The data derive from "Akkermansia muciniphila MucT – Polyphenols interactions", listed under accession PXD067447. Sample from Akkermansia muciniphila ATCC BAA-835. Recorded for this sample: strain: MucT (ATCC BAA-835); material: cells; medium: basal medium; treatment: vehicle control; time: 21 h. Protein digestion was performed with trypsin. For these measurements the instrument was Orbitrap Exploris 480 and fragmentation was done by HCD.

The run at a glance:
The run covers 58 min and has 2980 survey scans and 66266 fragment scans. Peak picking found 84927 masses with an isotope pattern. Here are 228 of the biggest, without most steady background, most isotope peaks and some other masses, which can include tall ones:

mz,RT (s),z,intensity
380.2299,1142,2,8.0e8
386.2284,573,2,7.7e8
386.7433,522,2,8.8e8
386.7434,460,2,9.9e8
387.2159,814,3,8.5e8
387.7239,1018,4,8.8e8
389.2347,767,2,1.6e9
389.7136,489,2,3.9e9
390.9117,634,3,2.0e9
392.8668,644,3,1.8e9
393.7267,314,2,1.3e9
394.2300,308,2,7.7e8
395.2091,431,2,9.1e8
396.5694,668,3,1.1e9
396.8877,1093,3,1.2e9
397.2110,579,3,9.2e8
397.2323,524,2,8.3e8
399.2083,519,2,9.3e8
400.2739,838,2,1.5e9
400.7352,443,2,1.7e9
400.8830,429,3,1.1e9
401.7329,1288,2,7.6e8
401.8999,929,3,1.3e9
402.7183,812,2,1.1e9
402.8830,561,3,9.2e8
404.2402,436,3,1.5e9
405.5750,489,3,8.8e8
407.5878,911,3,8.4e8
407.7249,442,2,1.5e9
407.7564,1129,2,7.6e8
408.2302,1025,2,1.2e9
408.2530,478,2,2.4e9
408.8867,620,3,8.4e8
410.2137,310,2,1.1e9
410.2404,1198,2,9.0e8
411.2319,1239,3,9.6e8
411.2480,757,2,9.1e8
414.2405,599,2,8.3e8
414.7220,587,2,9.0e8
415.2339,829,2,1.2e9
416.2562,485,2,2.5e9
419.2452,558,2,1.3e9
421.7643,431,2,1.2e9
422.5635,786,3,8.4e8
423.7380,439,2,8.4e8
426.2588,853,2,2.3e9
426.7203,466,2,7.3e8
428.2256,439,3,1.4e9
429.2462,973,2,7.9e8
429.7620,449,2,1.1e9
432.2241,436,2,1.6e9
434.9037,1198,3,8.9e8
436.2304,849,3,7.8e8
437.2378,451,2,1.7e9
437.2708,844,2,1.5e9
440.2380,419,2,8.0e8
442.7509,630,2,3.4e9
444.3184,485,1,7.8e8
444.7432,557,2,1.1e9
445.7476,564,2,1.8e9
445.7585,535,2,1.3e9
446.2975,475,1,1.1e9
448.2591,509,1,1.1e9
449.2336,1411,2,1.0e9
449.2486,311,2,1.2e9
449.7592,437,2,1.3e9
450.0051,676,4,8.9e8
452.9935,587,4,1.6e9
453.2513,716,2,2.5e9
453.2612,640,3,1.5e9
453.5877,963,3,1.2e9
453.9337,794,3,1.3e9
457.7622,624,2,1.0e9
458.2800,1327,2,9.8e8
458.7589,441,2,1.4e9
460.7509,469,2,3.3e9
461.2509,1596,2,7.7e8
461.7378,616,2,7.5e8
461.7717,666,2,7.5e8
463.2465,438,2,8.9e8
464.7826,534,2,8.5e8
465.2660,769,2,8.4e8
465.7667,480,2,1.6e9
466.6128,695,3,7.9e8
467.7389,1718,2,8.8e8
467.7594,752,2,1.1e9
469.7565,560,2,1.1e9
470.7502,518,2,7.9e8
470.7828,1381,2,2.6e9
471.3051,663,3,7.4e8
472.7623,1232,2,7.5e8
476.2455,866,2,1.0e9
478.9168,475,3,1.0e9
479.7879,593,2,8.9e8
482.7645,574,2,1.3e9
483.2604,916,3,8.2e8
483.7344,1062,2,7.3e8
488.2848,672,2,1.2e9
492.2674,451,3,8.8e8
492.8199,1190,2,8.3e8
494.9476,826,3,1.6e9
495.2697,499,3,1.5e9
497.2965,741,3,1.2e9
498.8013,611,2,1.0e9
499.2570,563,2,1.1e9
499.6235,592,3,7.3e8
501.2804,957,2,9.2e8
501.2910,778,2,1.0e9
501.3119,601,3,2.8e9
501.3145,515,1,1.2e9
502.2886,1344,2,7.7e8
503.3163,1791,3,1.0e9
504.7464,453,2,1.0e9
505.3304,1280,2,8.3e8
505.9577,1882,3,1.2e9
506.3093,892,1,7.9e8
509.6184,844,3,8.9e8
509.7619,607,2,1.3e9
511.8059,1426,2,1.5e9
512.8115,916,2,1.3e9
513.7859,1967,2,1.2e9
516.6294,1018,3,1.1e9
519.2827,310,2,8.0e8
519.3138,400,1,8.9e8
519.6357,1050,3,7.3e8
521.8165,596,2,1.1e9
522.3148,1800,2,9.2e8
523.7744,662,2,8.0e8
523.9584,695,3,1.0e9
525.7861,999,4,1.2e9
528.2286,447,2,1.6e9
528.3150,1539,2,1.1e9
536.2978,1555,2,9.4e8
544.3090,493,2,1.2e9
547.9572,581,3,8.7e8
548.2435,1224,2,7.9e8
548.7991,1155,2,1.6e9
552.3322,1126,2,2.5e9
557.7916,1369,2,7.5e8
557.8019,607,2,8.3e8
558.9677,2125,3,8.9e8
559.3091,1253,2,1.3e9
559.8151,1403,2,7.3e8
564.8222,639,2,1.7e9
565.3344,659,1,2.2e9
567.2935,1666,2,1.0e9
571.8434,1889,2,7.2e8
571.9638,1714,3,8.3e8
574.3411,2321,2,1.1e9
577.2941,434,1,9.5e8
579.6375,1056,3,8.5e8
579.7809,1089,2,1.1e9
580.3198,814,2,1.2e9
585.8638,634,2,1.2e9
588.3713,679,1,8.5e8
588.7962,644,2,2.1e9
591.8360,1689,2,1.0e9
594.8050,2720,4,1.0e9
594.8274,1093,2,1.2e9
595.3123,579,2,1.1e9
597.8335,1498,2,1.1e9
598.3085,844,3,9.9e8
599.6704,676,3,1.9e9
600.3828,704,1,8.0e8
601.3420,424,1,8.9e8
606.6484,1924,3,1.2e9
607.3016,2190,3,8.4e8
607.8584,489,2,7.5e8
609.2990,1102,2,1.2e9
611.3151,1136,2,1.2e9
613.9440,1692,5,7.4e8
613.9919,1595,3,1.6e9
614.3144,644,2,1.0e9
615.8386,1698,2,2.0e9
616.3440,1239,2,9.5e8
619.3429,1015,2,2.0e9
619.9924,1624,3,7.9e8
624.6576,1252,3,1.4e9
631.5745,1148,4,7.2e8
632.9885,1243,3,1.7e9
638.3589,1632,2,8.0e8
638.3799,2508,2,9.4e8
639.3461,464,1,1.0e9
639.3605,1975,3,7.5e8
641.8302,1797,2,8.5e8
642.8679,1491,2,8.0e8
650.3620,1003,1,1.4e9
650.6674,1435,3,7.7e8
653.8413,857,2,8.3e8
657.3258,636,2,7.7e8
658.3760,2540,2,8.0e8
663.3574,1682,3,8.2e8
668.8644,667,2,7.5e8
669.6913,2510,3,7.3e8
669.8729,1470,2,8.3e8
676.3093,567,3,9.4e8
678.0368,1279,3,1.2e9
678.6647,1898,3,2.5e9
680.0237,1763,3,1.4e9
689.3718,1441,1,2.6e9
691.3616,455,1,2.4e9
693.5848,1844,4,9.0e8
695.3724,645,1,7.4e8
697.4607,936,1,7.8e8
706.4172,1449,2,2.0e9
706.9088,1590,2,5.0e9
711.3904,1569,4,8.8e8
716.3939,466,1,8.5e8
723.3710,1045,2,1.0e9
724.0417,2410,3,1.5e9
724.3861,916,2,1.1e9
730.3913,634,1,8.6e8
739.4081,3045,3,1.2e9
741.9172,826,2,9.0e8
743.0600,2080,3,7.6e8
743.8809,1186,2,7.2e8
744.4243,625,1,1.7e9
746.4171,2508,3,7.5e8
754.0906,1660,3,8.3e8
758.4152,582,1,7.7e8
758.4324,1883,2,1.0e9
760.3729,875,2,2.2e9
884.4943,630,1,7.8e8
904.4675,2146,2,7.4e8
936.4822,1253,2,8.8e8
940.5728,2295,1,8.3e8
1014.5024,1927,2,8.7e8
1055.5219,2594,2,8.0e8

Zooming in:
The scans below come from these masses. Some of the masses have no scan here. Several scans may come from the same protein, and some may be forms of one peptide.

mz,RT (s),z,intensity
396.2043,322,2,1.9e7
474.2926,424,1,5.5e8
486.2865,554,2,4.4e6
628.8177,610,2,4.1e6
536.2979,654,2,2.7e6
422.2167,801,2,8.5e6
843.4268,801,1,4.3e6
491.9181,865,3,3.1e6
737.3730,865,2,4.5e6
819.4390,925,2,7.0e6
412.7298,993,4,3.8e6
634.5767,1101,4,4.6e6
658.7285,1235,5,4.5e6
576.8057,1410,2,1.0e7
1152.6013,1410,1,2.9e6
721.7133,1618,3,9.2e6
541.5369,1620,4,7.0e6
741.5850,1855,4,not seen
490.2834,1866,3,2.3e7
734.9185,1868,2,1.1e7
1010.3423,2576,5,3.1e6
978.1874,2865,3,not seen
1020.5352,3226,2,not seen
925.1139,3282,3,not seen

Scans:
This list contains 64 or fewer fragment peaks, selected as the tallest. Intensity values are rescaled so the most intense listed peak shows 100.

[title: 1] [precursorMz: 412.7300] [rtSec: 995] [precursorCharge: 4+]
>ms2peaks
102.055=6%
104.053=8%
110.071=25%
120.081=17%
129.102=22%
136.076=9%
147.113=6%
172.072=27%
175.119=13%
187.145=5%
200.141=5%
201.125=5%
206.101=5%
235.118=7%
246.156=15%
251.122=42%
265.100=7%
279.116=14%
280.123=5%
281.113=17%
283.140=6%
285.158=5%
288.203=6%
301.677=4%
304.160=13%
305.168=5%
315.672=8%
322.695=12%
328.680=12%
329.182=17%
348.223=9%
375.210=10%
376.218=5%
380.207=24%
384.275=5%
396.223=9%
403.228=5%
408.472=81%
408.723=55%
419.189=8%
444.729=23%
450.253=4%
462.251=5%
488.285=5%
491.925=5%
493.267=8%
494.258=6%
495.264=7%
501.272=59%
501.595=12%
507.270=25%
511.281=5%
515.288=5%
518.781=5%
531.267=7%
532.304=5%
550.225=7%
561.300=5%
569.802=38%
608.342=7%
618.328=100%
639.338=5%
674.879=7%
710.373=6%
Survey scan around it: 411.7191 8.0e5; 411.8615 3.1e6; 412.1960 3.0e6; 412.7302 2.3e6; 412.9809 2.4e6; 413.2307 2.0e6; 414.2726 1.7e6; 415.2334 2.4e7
Ranked matches:
1) KGNLPHIEDRLEAR | secure, 99%
From: Sulfate adenylyltransferase subunit 1 (cysN, B2URN7)
Ions assigned: 618.328 (y10++), 408.472 (precursor-NH3++++), 501.272 (y8++), 408.723 (precursor-NH3++++ 13C), 569.802 (y9++), 172.072 (int GN), 507.270 (y13+++), 110.071 (imm H), 380.207 (y6++), 444.729 (y7++), 246.156 (y2), 175.119 (y1), 322.695 (y5++), 396.223 (b4-NH3), 315.672 (b6-NH3++), 235.118 (int PH), 102.055 (imm E), 283.140 (b3-NH3), 285.158 (int GNL), 488.285 (y4), 450.253 (y11+++)

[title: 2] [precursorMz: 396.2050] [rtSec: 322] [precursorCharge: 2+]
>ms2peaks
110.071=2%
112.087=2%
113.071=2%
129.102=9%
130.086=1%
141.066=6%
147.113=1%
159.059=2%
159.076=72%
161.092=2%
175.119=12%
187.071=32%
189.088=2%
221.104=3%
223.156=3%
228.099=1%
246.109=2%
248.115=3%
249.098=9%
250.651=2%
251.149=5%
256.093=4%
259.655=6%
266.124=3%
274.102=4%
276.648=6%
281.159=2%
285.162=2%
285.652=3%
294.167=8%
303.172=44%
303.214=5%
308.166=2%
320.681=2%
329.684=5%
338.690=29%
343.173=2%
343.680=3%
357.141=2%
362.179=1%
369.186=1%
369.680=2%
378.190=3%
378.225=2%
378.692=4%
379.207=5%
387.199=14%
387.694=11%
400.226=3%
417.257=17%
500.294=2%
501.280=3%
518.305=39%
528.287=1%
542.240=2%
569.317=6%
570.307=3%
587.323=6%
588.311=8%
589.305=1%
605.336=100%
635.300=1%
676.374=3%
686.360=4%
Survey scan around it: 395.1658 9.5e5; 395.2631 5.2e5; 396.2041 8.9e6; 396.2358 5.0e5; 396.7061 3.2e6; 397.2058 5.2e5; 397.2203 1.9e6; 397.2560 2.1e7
Ranked matches:
1) DASTNKR | secure, 99%
From: Transglutaminase-like domain-containing protein (Amuc_0769, B2UQ69)
Ions assigned: 605.336 (y5), 159.076 (a2), 303.172 (y5++), 518.305 (y4), 187.071 (b2), 338.690 (y6++), 417.257 (y3), 387.199 (precursor-H2O++), 175.119 (y1), 387.694 (precursor-NH3++), 588.311 (y5-NH3), 294.167 (y5-H2O++), 587.323 (y5-H2O), 259.655 (y4++), 329.684 (y6-H2O++), 303.214 (y2), 274.102 (b3), 256.093 (b3-H2O), 676.374 (y6), 400.226 (y3-NH3), 501.280 (y4-NH3), 500.294 (y4-H2O), 112.087 (imm R-NH3), 357.141 (b4-H2O), 250.651 (y4-H2O++), 161.092 (int ST-CO), 189.088 (int ST), 246.109 (a3)

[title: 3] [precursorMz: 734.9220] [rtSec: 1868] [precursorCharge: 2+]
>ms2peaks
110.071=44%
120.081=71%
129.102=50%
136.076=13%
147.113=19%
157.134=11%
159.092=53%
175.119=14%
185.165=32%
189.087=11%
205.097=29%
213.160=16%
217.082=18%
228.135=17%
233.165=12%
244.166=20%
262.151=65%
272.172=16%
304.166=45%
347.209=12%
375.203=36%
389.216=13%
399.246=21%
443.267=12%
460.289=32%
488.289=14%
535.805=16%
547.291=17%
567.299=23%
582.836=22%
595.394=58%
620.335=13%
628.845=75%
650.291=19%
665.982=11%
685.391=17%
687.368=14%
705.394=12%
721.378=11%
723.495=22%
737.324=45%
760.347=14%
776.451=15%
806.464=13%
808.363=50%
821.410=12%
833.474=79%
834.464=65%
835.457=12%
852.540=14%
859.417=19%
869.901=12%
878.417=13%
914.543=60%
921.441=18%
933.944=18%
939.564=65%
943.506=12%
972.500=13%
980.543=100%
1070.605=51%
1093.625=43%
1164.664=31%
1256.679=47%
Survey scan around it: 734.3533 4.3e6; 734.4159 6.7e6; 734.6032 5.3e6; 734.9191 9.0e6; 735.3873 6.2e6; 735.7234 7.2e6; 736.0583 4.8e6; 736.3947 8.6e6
Ranked matches:
1) VIWMSEKPLLPR | secure, 99%
From: Sulfate adenylyltransferase subunit 1 (cysN, B2URN7)
Ions assigned: 628.845 (y10++), 939.564 (y8), 595.394 (y5), 159.092 (imm W), 1070.605 (y9), 1256.679 (y10), 185.165 (a2), 723.495 (y6), 685.391 (y11++), 213.160 (b2), 272.172 (y2), 535.805 (y9++), 852.540 (y7), 175.119 (y1), 620.335 (y10-NH3++)
Probably mixed in: EAHRLNIPVCVLVDTNADPK [z=3] - 147.113 (y1), 244.166 (y2), 721.378 (b6), 760.347 (y7), 834.464 (b7), 859.417 (y8), 972.500 (y9)

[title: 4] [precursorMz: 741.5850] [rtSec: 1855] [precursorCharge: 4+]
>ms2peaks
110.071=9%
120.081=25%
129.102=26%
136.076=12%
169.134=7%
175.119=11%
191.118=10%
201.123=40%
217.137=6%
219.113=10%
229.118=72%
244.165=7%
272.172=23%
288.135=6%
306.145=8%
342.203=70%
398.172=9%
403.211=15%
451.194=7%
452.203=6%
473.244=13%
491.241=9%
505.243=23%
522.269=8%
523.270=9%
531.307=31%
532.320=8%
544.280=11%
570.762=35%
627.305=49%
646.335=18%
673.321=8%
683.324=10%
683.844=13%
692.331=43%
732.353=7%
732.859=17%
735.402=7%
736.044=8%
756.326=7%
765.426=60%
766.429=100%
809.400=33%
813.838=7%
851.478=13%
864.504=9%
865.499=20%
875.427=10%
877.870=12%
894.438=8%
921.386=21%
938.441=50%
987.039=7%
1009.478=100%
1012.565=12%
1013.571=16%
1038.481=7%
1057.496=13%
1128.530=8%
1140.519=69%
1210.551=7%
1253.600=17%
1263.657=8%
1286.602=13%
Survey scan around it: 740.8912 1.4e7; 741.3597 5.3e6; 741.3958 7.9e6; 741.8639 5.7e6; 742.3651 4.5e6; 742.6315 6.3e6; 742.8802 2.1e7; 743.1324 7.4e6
Ranked matches:
1) RKDFEDAFLSGADSDAEAADAEKSMMR | probable, 90%
From: DNA 3'-5' helicase (Amuc_1561, B2ULJ5)
Ions assigned: 1009.478 (b8), 120.081 (imm F), 505.243 (b8++), 921.386 (y18++), 877.870 (y17++), 175.119 (y1), 813.838 (y15++), 1038.481 (y9), 756.326 (y14++), 288.135 (b7+++)
Probably mixed in: DLLMAEYDKMPR [z=2] - 229.118 (b2), 272.172 (y2), 342.203 (b3), 403.211 (y3), 473.244 (b4), 531.307 (y4), 544.280 (b5), 646.335 (y5), 673.321 (b6), 809.400 (y6), 938.441 (y7), 1140.519 (y9), 1210.551 (b10), 1253.600 (y10)

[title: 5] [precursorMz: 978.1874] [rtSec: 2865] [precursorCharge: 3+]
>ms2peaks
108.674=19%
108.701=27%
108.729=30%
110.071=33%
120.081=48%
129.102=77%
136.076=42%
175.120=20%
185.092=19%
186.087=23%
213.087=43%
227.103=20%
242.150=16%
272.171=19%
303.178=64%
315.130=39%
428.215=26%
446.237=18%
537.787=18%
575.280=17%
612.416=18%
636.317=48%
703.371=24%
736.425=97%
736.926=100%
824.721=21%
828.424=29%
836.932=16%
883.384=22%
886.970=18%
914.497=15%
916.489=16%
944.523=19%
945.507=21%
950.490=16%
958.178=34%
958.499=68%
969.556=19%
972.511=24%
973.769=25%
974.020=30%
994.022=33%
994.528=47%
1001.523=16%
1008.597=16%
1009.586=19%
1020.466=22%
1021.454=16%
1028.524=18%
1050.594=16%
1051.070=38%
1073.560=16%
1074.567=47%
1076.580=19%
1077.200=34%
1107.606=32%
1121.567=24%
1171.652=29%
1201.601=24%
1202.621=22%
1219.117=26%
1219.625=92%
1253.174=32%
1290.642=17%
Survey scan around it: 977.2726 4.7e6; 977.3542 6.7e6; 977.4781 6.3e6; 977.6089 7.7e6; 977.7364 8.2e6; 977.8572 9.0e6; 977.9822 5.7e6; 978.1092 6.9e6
Ranked matches:
1) ANELYQLISKVGAETIQ[Deamidated]EQIKESSPR | uncertain, 60%
2) ANELYQLISKVGAETIQ[Deamidated]EQLKESSPR | outside chance, 10%
Leucine and isoleucine cannot be told apart here.
From: Transglutaminase-like domain-containing protein (Amuc_0769, B2UQ69), if the peptide is right
Ions assigned, assuming the first: 994.528 (y18++), 136.076 (imm Y), 315.130 (b3), 1051.070 (y19++), 1107.606 (y20++), 1253.174 (y22++), 828.424 (y15-H2O++), 1171.652 (y21++), 428.215 (b4), 703.371 (y6), 972.511 (precursor-NH3+++), 186.087 (b2), 1202.621 (y10), 945.507 (b8), 175.120 (y1), 944.523 (y8), 272.171 (y2), 446.237 (y4), 886.970 (y16++), 575.280 (y5), 916.489 (y24+++), 1073.560 (y9)

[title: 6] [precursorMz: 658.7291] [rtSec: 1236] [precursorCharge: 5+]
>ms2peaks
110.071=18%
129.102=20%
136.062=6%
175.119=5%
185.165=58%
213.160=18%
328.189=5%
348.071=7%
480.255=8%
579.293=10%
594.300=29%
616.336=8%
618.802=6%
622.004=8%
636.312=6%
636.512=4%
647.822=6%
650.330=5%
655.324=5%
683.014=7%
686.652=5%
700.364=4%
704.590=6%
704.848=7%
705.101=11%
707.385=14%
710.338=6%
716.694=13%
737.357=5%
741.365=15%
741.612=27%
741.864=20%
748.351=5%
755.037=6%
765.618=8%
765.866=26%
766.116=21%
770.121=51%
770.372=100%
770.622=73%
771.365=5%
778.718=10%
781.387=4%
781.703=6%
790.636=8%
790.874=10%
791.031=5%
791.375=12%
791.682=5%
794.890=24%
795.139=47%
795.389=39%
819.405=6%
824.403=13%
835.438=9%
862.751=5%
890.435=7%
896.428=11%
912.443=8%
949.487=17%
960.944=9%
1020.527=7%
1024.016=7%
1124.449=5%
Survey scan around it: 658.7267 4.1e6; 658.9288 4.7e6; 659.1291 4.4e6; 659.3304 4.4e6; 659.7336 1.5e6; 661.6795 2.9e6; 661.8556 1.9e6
Ranked matches:
1) IVDFKTDHADTPEQLREHHANQLNAYAR | secure, 99%
From: DNA 3'-5' helicase (Amuc_1561, B2ULJ5)
Ions assigned: 185.165 (a2), 594.300 (y5), 213.160 (b2), 110.071 (imm H), 949.487 (y8), 707.385 (y6), 824.403 (y21+++), 716.694 (y18+++), 896.428 (y23+++), 579.293 (y10++), 778.718 (y20+++), 835.438 (y7), 480.255 (y4), 1020.527 (y9), 1024.016 (y17++), 683.014 (y17+++), 755.037 (y19+++), 647.822 (y11++), 175.119 (y1), 655.324 (precursor-NH3^5), 862.751 (y22+++), 328.189 (b3), 781.387 (y13-H2O++)

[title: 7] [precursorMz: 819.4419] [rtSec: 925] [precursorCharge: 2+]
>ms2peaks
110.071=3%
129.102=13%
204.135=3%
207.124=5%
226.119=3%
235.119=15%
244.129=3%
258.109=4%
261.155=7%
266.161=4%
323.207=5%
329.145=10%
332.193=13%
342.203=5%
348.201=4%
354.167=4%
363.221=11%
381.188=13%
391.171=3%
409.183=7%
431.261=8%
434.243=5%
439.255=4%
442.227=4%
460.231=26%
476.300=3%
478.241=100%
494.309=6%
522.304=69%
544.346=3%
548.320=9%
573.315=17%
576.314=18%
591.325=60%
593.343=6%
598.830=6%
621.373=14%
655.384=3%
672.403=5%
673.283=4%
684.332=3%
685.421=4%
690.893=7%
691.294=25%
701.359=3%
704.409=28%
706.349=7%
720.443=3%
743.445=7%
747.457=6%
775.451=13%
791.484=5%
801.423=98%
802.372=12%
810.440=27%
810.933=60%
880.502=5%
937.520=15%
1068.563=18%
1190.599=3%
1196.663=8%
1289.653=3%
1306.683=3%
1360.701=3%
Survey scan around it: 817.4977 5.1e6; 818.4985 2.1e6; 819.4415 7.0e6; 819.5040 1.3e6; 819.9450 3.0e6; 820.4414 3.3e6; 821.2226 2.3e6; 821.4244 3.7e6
Ranked matches:
1) FLGLLALNSGNHPER | uncertain, 60%
From: DNA 3'-5' helicase (Amuc_1561, B2ULJ5), if the peptide is right
Ions assigned: 810.933 (precursor-NH3++), 810.440 (precursor-H2O++), 431.261 (b4), 261.155 (b2), 1190.599 (y11-NH3), 544.346 (b5), 1360.701 (y13-NH3), 110.071 (imm H)

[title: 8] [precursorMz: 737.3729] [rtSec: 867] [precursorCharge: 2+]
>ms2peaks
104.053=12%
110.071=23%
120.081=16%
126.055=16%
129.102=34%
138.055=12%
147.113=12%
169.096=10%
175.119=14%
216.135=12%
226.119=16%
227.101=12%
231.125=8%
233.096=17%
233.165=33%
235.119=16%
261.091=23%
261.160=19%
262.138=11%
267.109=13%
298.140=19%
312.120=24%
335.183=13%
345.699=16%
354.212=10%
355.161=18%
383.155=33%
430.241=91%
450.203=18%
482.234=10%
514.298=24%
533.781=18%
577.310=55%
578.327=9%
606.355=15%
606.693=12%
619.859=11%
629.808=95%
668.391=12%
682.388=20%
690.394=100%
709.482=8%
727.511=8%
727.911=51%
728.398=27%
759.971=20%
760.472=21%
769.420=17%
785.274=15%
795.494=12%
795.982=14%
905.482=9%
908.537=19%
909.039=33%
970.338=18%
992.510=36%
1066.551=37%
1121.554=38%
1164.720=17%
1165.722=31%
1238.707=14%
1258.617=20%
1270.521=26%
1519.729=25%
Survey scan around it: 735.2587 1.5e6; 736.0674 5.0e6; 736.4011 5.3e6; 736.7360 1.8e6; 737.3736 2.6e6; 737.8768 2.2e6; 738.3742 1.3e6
Ranked matches:
1) SKHESTLLQGMDK | secure, 99%
From: Transglutaminase-like domain-containing protein (Amuc_0769, B2UQ69)
Ions assigned: 629.808 (y11++), 1121.554 (y10), 992.510 (y9), 129.102 (y1-H2O), 110.071 (imm H), 1258.617 (y11), 450.203 (y4), 335.183 (b3-H2O), 216.135 (b2), 104.053 (imm M), 147.113 (y1), 262.138 (y2), 482.234 (b4), 905.482 (y8)

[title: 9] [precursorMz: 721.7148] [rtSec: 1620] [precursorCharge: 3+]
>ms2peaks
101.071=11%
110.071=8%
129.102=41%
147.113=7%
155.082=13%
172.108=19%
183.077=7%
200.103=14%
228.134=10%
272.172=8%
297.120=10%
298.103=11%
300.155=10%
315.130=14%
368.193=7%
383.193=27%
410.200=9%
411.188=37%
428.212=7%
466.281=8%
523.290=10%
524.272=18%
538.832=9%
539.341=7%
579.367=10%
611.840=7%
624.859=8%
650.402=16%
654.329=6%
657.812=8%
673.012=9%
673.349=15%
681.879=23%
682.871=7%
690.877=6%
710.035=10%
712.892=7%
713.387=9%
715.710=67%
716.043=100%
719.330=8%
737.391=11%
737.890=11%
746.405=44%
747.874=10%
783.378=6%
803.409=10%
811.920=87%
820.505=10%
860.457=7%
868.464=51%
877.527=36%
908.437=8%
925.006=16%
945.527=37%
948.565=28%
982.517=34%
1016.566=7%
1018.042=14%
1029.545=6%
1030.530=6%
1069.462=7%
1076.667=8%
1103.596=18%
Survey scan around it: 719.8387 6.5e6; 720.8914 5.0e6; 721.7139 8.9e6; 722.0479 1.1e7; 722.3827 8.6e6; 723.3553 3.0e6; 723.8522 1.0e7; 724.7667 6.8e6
Ranked matches:
1) QADLLMENGDKAGVAALYRK | secure, 99%
From: Transglutaminase-like domain-containing protein (Amuc_0769, B2UQ69)
Ions assigned: 716.043 (precursor-NH3+++), 811.920 (y15++), 715.710 (precursor-H2O+++), 868.464 (y16++), 746.405 (y14++), 129.102 (y1-H2O), 411.188 (b4-NH3), 877.527 (y8), 982.517 (y18++), 948.565 (y9), 681.879 (y13++), 172.108 (a2), 524.272 (b5-NH3), 650.402 (y5), 925.006 (y17++), 315.130 (b3), 1018.042 (y19++), 200.103 (b2), 101.071 (a1), 737.890 (y14-NH3++), 737.391 (y14-H2O++), 298.103 (b3-NH3), 523.290 (b5-H2O), 297.120 (b3-H2O), 803.409 (y15-NH3++), 579.367 (y4), 300.155 (int ADL), 228.134 (int AGV), 820.505 (y7), 538.832 (y10++), 410.200 (b4-H2O), 1076.667 (y10), 624.859 (y12++), 466.281 (y3), 1069.462 (b10-H2O), 147.113 (y1), 183.077 (b2-NH3), 428.212 (b4), 783.378 (b7-H2O), 654.329 (b6-H2O)

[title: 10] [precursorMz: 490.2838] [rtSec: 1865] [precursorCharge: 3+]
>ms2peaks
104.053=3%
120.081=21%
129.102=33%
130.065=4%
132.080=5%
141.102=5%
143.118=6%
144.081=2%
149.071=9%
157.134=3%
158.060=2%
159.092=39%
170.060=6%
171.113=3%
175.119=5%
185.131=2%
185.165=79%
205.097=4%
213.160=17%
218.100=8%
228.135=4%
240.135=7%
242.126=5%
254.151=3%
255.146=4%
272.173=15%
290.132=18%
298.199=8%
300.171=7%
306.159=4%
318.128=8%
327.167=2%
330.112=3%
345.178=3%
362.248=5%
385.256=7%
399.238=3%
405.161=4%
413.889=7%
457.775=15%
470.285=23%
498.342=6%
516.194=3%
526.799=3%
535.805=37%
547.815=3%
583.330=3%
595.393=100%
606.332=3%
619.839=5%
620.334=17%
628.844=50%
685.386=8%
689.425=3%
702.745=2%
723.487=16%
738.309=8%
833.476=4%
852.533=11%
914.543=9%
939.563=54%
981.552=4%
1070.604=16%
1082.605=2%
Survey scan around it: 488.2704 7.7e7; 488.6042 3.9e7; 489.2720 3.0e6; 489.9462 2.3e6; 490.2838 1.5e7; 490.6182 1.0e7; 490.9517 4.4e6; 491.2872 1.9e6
Same neutral mass as scan 3, in a different charge state and at about the same time. Recurring here: that scan's y5, y6, y7, y8, y9, y9++, y10++ and y11++.
Ranked matches:
1) VIWMSEKPLLPR | secure, 99%
From: Sulfate adenylyltransferase subunit 1 (cysN, B2URN7)
Ions assigned: 595.393 (y5), 185.165 (a2), 939.563 (y8), 628.844 (y10++), 159.092 (imm W), 535.805 (y9++), 470.285 (y8++), 290.132 (int WM-CO), 620.334 (y10-NH3++), 213.160 (b2), 723.487 (y6), 1070.604 (y9), 272.173 (y2), 852.533 (y7), 685.386 (y11++), 298.199 (y5++), 318.128 (int WM), 385.256 (y3), 300.171 (int IW), 498.342 (y4), 175.119 (y1), 362.248 (y6++), 619.839 (y10-H2O++), 255.146 (y2-NH3), 405.161 (int WMS), 104.053 (imm M), 345.178 (int SEK), 399.238 (b3), 526.799 (y9-H2O++), 327.167 (int SEK-H2O)

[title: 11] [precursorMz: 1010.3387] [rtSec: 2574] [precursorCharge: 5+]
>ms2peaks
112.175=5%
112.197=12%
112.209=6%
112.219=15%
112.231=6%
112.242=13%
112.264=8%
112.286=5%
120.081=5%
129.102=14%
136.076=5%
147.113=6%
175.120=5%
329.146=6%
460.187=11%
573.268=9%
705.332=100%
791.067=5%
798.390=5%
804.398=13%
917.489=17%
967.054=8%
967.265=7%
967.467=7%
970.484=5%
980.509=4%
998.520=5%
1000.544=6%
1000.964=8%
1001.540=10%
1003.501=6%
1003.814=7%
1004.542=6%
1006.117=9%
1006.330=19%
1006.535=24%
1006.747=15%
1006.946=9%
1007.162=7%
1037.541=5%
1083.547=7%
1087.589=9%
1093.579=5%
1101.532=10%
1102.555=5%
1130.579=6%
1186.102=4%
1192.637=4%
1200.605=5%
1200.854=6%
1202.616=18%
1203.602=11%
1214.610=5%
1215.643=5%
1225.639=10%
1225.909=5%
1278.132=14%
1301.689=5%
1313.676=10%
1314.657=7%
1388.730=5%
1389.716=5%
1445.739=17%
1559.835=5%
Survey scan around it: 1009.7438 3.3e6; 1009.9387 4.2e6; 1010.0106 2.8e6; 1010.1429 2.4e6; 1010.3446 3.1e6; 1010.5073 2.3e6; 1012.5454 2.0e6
Ranked matches: no peptide assigned
A peptide near this m/z would explain some peaks: GAEAMIGSVDGILVPGGFGDR [z=2] - 175.120 (y1), 329.146 (b4), 460.187 (b5), 573.268 (b6), 705.332 (y7), 804.398 (y8), 917.489 (y9), 1087.589 (y11), 1101.532 (b12), 1202.616 (y12), 1214.610 (b13), 1301.689 (y13), 1313.676 (b14), 1445.739 (y15)

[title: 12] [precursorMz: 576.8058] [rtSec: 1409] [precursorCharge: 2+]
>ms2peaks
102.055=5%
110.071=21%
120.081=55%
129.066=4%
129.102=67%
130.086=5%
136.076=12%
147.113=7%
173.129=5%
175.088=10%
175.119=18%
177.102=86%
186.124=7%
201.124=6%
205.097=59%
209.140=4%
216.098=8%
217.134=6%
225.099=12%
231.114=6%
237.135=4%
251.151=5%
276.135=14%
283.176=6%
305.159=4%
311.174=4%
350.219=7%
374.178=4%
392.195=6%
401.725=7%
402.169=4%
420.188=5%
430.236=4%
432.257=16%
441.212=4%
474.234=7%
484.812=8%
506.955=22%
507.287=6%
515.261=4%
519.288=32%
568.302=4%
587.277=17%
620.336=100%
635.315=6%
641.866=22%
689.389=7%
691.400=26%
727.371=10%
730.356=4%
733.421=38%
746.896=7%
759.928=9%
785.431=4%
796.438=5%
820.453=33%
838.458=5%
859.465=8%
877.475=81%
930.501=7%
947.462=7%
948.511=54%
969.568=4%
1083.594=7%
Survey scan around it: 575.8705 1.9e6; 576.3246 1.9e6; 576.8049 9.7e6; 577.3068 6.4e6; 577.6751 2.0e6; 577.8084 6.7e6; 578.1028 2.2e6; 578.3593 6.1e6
Ranked matches:
1) GFAGSITSGSIR | secure, 99%
From: Sulfate adenylyltransferase subunit 1 (cysN, B2URN7)
Ions assigned: 620.336 (y6), 177.102 (a2), 877.475 (y9), 205.097 (b2), 120.081 (imm F), 948.511 (y10), 733.421 (y7), 820.453 (y8), 519.288 (y5), 175.119 (y1), 432.257 (y4), 276.135 (b3), 859.465 (y9-H2O), 216.098 (int AGS), 930.501 (y10-H2O), 401.725 (y8-H2O++), 392.195 (a5), 201.124 (int SI), 173.129 (int SI-CO), 420.188 (b5), 515.261 (b6-H2O), 129.066 (int AG), 430.236 (y9-H2O++)

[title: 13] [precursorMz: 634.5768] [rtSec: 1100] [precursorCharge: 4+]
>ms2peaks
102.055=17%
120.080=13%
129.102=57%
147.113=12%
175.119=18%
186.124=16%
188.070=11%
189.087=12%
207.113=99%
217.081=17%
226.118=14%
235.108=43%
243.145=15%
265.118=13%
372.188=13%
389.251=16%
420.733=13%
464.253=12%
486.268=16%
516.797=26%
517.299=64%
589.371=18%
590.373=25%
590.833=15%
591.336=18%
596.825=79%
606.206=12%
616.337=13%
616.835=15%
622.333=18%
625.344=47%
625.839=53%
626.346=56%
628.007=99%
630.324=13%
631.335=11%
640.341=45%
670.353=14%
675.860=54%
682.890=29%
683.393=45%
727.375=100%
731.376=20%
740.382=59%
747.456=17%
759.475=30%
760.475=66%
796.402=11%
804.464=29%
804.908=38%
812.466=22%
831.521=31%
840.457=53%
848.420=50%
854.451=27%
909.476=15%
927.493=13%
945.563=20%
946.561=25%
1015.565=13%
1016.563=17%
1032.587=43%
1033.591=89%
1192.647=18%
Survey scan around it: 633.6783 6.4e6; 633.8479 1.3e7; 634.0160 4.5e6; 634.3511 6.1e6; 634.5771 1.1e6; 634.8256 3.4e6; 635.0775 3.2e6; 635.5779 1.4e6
Ranked matches:
1) ERISPSGLSEEASPLQGEKHAGAGK | probable, 90%
From: DNA 3'-5' helicase (Amuc_1561, B2ULJ5)
Ions assigned: 727.375 (b7), 596.825 (y12++), 740.382 (y15++), 129.102 (y1-H2O), 675.860 (y14++), 840.457 (b8), 848.420 (y17++), 640.341 (y13++), 804.908 (y16++), 854.451 (y9), 812.466 (a8), 731.376 (y15-H2O++), 1192.647 (y12), 102.055 (a1), 486.268 (b4), 186.124 (y2-H2O), 909.476 (b9-H2O), 670.353 (b6), 927.493 (b9), 420.733 (b8++), 630.324 (precursor-NH3++++), 147.113 (y1), 464.253 (b9++), 631.335 (y13-H2O++)

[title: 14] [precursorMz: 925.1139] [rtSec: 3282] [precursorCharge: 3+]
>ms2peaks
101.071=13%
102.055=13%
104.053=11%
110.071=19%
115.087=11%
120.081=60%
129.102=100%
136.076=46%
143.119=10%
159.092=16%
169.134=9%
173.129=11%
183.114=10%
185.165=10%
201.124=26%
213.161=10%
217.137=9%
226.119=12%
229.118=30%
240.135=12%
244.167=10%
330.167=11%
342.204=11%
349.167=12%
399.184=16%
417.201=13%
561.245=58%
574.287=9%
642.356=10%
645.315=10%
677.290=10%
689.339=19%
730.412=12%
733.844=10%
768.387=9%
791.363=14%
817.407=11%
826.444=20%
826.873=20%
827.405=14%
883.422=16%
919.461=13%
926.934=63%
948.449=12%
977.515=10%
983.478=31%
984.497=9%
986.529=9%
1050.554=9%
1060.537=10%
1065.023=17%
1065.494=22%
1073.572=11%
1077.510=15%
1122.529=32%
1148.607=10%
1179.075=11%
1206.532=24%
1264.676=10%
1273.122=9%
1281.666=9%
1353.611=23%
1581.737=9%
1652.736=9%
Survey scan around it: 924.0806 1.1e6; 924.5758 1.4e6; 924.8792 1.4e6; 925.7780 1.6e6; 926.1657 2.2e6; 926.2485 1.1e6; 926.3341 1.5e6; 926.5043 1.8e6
Ranked matches:
1) LDTSLDYLSLADLFEEMQKPDCAR | probable, 90%
From: Transglutaminase-like domain-containing protein (Amuc_0769, B2UQ69)
Ions assigned: 926.934 (y16++), 120.081 (imm F), 561.245 (y5), 136.076 (imm Y), 1122.529 (y19++), 983.478 (y17++), 229.118 (b2), 201.124 (a2), 1206.532 (y10), 1353.611 (y11), 826.873 (y14++), 689.339 (y6), 1065.023 (y18++), 399.184 (b4-H2O), 883.422 (y15++), 1077.510 (y9), 791.363 (y13++), 102.055 (imm E), 101.071 (imm Q), 417.201 (b4), 349.167 (y3), 948.449 (y8), 104.053 (imm M), 817.407 (y7), 330.167 (b3), 1179.075 (y20++), 645.315 (b6), 677.290 (y11++), 733.844 (y12++), 1652.736 (y14), 1581.737 (y13), 1273.122 (y22++)

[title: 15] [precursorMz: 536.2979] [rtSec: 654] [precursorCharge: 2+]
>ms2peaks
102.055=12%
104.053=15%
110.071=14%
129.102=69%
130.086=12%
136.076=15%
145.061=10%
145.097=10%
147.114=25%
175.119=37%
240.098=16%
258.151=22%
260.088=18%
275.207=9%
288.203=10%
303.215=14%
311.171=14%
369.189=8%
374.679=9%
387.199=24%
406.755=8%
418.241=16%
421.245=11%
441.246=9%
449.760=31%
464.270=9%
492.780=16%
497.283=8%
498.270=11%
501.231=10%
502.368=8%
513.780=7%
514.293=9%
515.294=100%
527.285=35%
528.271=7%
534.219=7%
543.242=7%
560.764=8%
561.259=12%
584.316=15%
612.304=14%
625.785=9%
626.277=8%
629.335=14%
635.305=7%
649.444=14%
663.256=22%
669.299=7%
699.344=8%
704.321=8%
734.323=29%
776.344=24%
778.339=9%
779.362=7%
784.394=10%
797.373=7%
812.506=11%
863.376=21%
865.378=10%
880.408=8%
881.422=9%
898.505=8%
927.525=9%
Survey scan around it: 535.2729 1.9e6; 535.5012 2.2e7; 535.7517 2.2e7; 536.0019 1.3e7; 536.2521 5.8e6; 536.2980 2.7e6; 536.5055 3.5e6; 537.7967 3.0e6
Ranked matches:
1) SGDYFKVKK | secure, 99%
From: Transglutaminase-like domain-containing protein (Amuc_0769, B2UQ69)
Ions assigned: 129.102 (y1-H2O), 527.285 (precursor-H2O++), 147.114 (y1), 260.088 (b3), 492.780 (y8++), 136.076 (imm Y), 649.444 (y5), 130.086 (y1-NH3), 812.506 (y6), 145.061 (b2), 927.525 (y7), 275.207 (y2), 464.270 (y7++), 406.755 (y6++), 502.368 (y4), 779.362 (b7-H2O), 797.373 (b7)
Probably mixed in: MMRDELSKEESSSNPDRK [z=4] - 303.215 (y2), 418.241 (y3), 515.294 (y4), 534.219 (b4), 629.335 (y5), 663.256 (b5), 776.344 (b6), 863.376 (b7)

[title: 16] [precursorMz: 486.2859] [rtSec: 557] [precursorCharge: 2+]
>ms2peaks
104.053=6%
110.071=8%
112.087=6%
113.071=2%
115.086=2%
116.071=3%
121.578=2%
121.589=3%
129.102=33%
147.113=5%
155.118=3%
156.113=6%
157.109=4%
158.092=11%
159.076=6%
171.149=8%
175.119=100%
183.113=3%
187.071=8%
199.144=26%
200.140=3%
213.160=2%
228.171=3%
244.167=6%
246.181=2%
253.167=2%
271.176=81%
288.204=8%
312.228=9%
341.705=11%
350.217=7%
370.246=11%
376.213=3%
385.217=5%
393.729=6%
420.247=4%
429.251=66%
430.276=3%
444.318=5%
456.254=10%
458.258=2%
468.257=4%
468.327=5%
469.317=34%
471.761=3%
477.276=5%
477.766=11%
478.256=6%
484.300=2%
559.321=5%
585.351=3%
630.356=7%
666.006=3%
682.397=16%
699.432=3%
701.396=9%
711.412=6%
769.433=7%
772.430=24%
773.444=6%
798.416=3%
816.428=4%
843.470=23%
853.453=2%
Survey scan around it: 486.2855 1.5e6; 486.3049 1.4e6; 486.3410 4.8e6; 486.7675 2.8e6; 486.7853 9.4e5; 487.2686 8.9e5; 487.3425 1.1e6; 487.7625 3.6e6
Ranked matches:
1) KAAAAELAAR | secure, 99%
From: Transglutaminase-like domain-containing protein (Amuc_0769, B2UQ69)
Ions assigned: 175.119 (y1), 271.176 (b3), 772.430 (y8), 843.470 (y9), 158.092 (y1-NH3), 701.396 (y7), 630.356 (y6), 112.087 (imm R-NH3), 559.321 (y5), 477.276 (precursor-H2O++), 157.109 (y1-H2O), 200.140 (b2), 430.276 (y4), 183.113 (b2-NH3), 253.167 (b3-H2O)

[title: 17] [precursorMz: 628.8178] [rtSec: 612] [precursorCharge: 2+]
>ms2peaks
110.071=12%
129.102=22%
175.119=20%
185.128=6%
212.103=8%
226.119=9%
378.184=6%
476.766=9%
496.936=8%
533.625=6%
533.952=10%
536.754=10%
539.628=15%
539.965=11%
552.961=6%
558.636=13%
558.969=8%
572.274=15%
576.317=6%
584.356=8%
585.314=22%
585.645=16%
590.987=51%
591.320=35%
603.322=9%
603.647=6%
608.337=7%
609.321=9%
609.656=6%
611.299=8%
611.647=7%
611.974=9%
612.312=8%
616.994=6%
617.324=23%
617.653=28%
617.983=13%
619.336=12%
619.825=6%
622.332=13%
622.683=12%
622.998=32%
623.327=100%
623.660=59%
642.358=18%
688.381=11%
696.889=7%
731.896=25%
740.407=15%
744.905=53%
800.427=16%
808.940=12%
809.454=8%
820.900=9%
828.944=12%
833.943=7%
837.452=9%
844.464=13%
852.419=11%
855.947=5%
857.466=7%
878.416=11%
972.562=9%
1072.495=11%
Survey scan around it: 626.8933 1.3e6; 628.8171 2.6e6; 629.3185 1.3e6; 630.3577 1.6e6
Ranked matches:
1) IAGYYEKGGNGK | probable, 90%
From: Transglutaminase-like domain-containing protein (Amuc_0769, B2UQ69)
Ions assigned: 129.102 (y1-H2O), 572.274 (y11++), 1072.495 (y10), 852.419 (y8), 536.754 (y10++), 185.128 (b2)

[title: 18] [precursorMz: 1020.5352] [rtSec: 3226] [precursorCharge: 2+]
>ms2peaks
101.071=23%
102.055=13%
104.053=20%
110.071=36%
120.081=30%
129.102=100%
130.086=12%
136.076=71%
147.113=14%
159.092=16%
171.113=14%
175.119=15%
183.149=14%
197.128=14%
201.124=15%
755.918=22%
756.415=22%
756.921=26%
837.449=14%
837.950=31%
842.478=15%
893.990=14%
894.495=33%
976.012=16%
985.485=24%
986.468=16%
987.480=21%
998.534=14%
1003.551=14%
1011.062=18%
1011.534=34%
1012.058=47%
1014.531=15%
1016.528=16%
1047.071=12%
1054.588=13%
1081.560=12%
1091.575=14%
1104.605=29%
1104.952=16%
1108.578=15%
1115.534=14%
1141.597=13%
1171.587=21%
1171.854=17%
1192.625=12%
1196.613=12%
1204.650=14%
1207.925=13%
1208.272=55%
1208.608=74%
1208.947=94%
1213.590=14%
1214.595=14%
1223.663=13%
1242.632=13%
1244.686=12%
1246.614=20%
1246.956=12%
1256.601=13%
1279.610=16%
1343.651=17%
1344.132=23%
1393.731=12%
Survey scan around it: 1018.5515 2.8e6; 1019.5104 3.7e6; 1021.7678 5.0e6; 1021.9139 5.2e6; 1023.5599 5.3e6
Ranked matches: not identified

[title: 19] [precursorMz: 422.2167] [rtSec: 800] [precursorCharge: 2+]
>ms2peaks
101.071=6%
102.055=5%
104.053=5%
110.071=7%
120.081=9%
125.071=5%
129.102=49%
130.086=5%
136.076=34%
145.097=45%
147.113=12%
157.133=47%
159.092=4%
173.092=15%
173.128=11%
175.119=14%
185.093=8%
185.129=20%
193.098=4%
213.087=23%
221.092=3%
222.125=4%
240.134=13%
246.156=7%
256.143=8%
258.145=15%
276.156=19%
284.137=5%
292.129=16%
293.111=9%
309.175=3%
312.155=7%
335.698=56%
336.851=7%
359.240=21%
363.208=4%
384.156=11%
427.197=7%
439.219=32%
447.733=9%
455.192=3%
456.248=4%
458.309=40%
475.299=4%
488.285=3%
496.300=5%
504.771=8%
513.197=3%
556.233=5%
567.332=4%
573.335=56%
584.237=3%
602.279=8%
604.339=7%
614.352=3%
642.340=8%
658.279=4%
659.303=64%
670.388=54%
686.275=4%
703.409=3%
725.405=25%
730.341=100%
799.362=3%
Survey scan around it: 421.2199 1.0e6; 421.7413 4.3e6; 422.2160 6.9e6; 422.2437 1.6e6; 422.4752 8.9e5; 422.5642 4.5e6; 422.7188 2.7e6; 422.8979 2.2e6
Relative to scan 17, this peptide measures about 413.20 Da lighter. The peaks in common include that scan's b2. Shifted by that mass: that scan's y8 to 439.219 (y3 here), y10 to 659.303 (y5 here).
Ranked matches:
1) IAGYYEK | secure, 99%
From: Transglutaminase-like domain-containing protein (Amuc_0769, B2UQ69)
Ions assigned: 730.341 (y6), 659.303 (y5), 129.102 (y1-H2O), 157.133 (a2), 136.076 (imm Y), 439.219 (y3), 185.129 (b2), 276.156 (y2), 292.129 (int AGY), 258.145 (y2-H2O), 147.113 (y1), 384.156 (int GYY), 602.279 (y4), 130.086 (y1-NH3), 102.055 (imm E), 455.192 (int AGYY), 513.197 (int GYYE)
Probably mixed in: EKPWGTAHALR [z=3] - 175.119 (y1), 359.240 (y3), 496.300 (y4), 567.332 (y5), 725.405 (y7)

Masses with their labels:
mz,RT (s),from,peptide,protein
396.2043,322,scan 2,DASTNKR,Transglutaminase-like domain-containing protein (B2UQ69)
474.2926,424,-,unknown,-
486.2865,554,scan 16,KAAAAELAAR,Transglutaminase-like domain-containing protein (B2UQ69)
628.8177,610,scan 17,IAGYYEKGGNGK,Transglutaminase-like domain-containing protein (B2UQ69)
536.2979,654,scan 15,SGDYFKVKK,Transglutaminase-like domain-containing protein (B2UQ69)
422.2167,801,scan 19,IAGYYEK,Transglutaminase-like domain-containing protein (B2UQ69)
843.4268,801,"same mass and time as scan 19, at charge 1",IAGYYEK,Transglutaminase-like domain-containing protein (B2UQ69)
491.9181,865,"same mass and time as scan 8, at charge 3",SKHESTLLQGMDK,Transglutaminase-like domain-containing protein (B2UQ69)
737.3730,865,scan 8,SKHESTLLQGMDK,Transglutaminase-like domain-containing protein (B2UQ69)
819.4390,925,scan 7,FLGLLALNSGNHPER (uncertain),"DNA 3'-5' helicase (B2ULJ5), if the peptide is right"
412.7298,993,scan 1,KGNLPHIEDRLEAR,cysN
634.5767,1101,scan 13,ERISPSGLSEEASPLQGEKHAGAGK,DNA 3'-5' helicase (B2ULJ5)
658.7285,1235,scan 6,IVDFKTDHADTPEQLREHHANQLNAYAR,DNA 3'-5' helicase (B2ULJ5)
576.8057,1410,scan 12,GFAGSITSGSIR,cysN
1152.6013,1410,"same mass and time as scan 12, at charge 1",GFAGSITSGSIR,cysN
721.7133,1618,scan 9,QADLLMENGDKAGVAALYRK,Transglutaminase-like domain-containing protein (B2UQ69)
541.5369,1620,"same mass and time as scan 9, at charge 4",QADLLMENGDKAGVAALYRK,Transglutaminase-like domain-containing protein (B2UQ69)
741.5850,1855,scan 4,RKDFEDAFLSGADSDAEAADAEKSMMR,DNA 3'-5' helicase (B2ULJ5)
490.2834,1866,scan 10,VIWMSEKPLLPR,cysN
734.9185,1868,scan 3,VIWMSEKPLLPR,cysN
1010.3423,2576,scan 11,unknown,-
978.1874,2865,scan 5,ANELYQLISKVGAETIQ[Deamidated]EQIKESSPR (uncertain),"Transglutaminase-like domain-containing protein (B2UQ69), if the peptide is right"
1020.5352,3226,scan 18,unknown,-
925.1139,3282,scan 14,LDTSLDYLSLADLFEEMQKPDCAR,Transglutaminase-like domain-containing protein (B2UQ69)

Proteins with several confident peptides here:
- Scans 1, 3, 10 and 12: 3 peptides of Sulfate adenylyltransferase subunit 1 (cysN, B2URN7). These scans cover residues 250-261 and 315-340 of its 575 residues.
- Scans 2, 8, 9, 14, 15, 16, 17 and 19: 8 peptides of Transglutaminase-like domain-containing protein (Amuc_0769, B2UQ69). These scans cover residues 47-56, 477-489, 496-519, 589-595, 623-642, 691-699 and 707-718 of its 742 residues. Scan 5 may belong here too.
- Scans 4, 6 and 13: 3 peptides of DNA 3'-5' helicase (Amuc_1561, B2ULJ5). These scans cover residues 178-204, 884-908 and 998-1025 of its 1054 residues. Scan 7 may belong here too.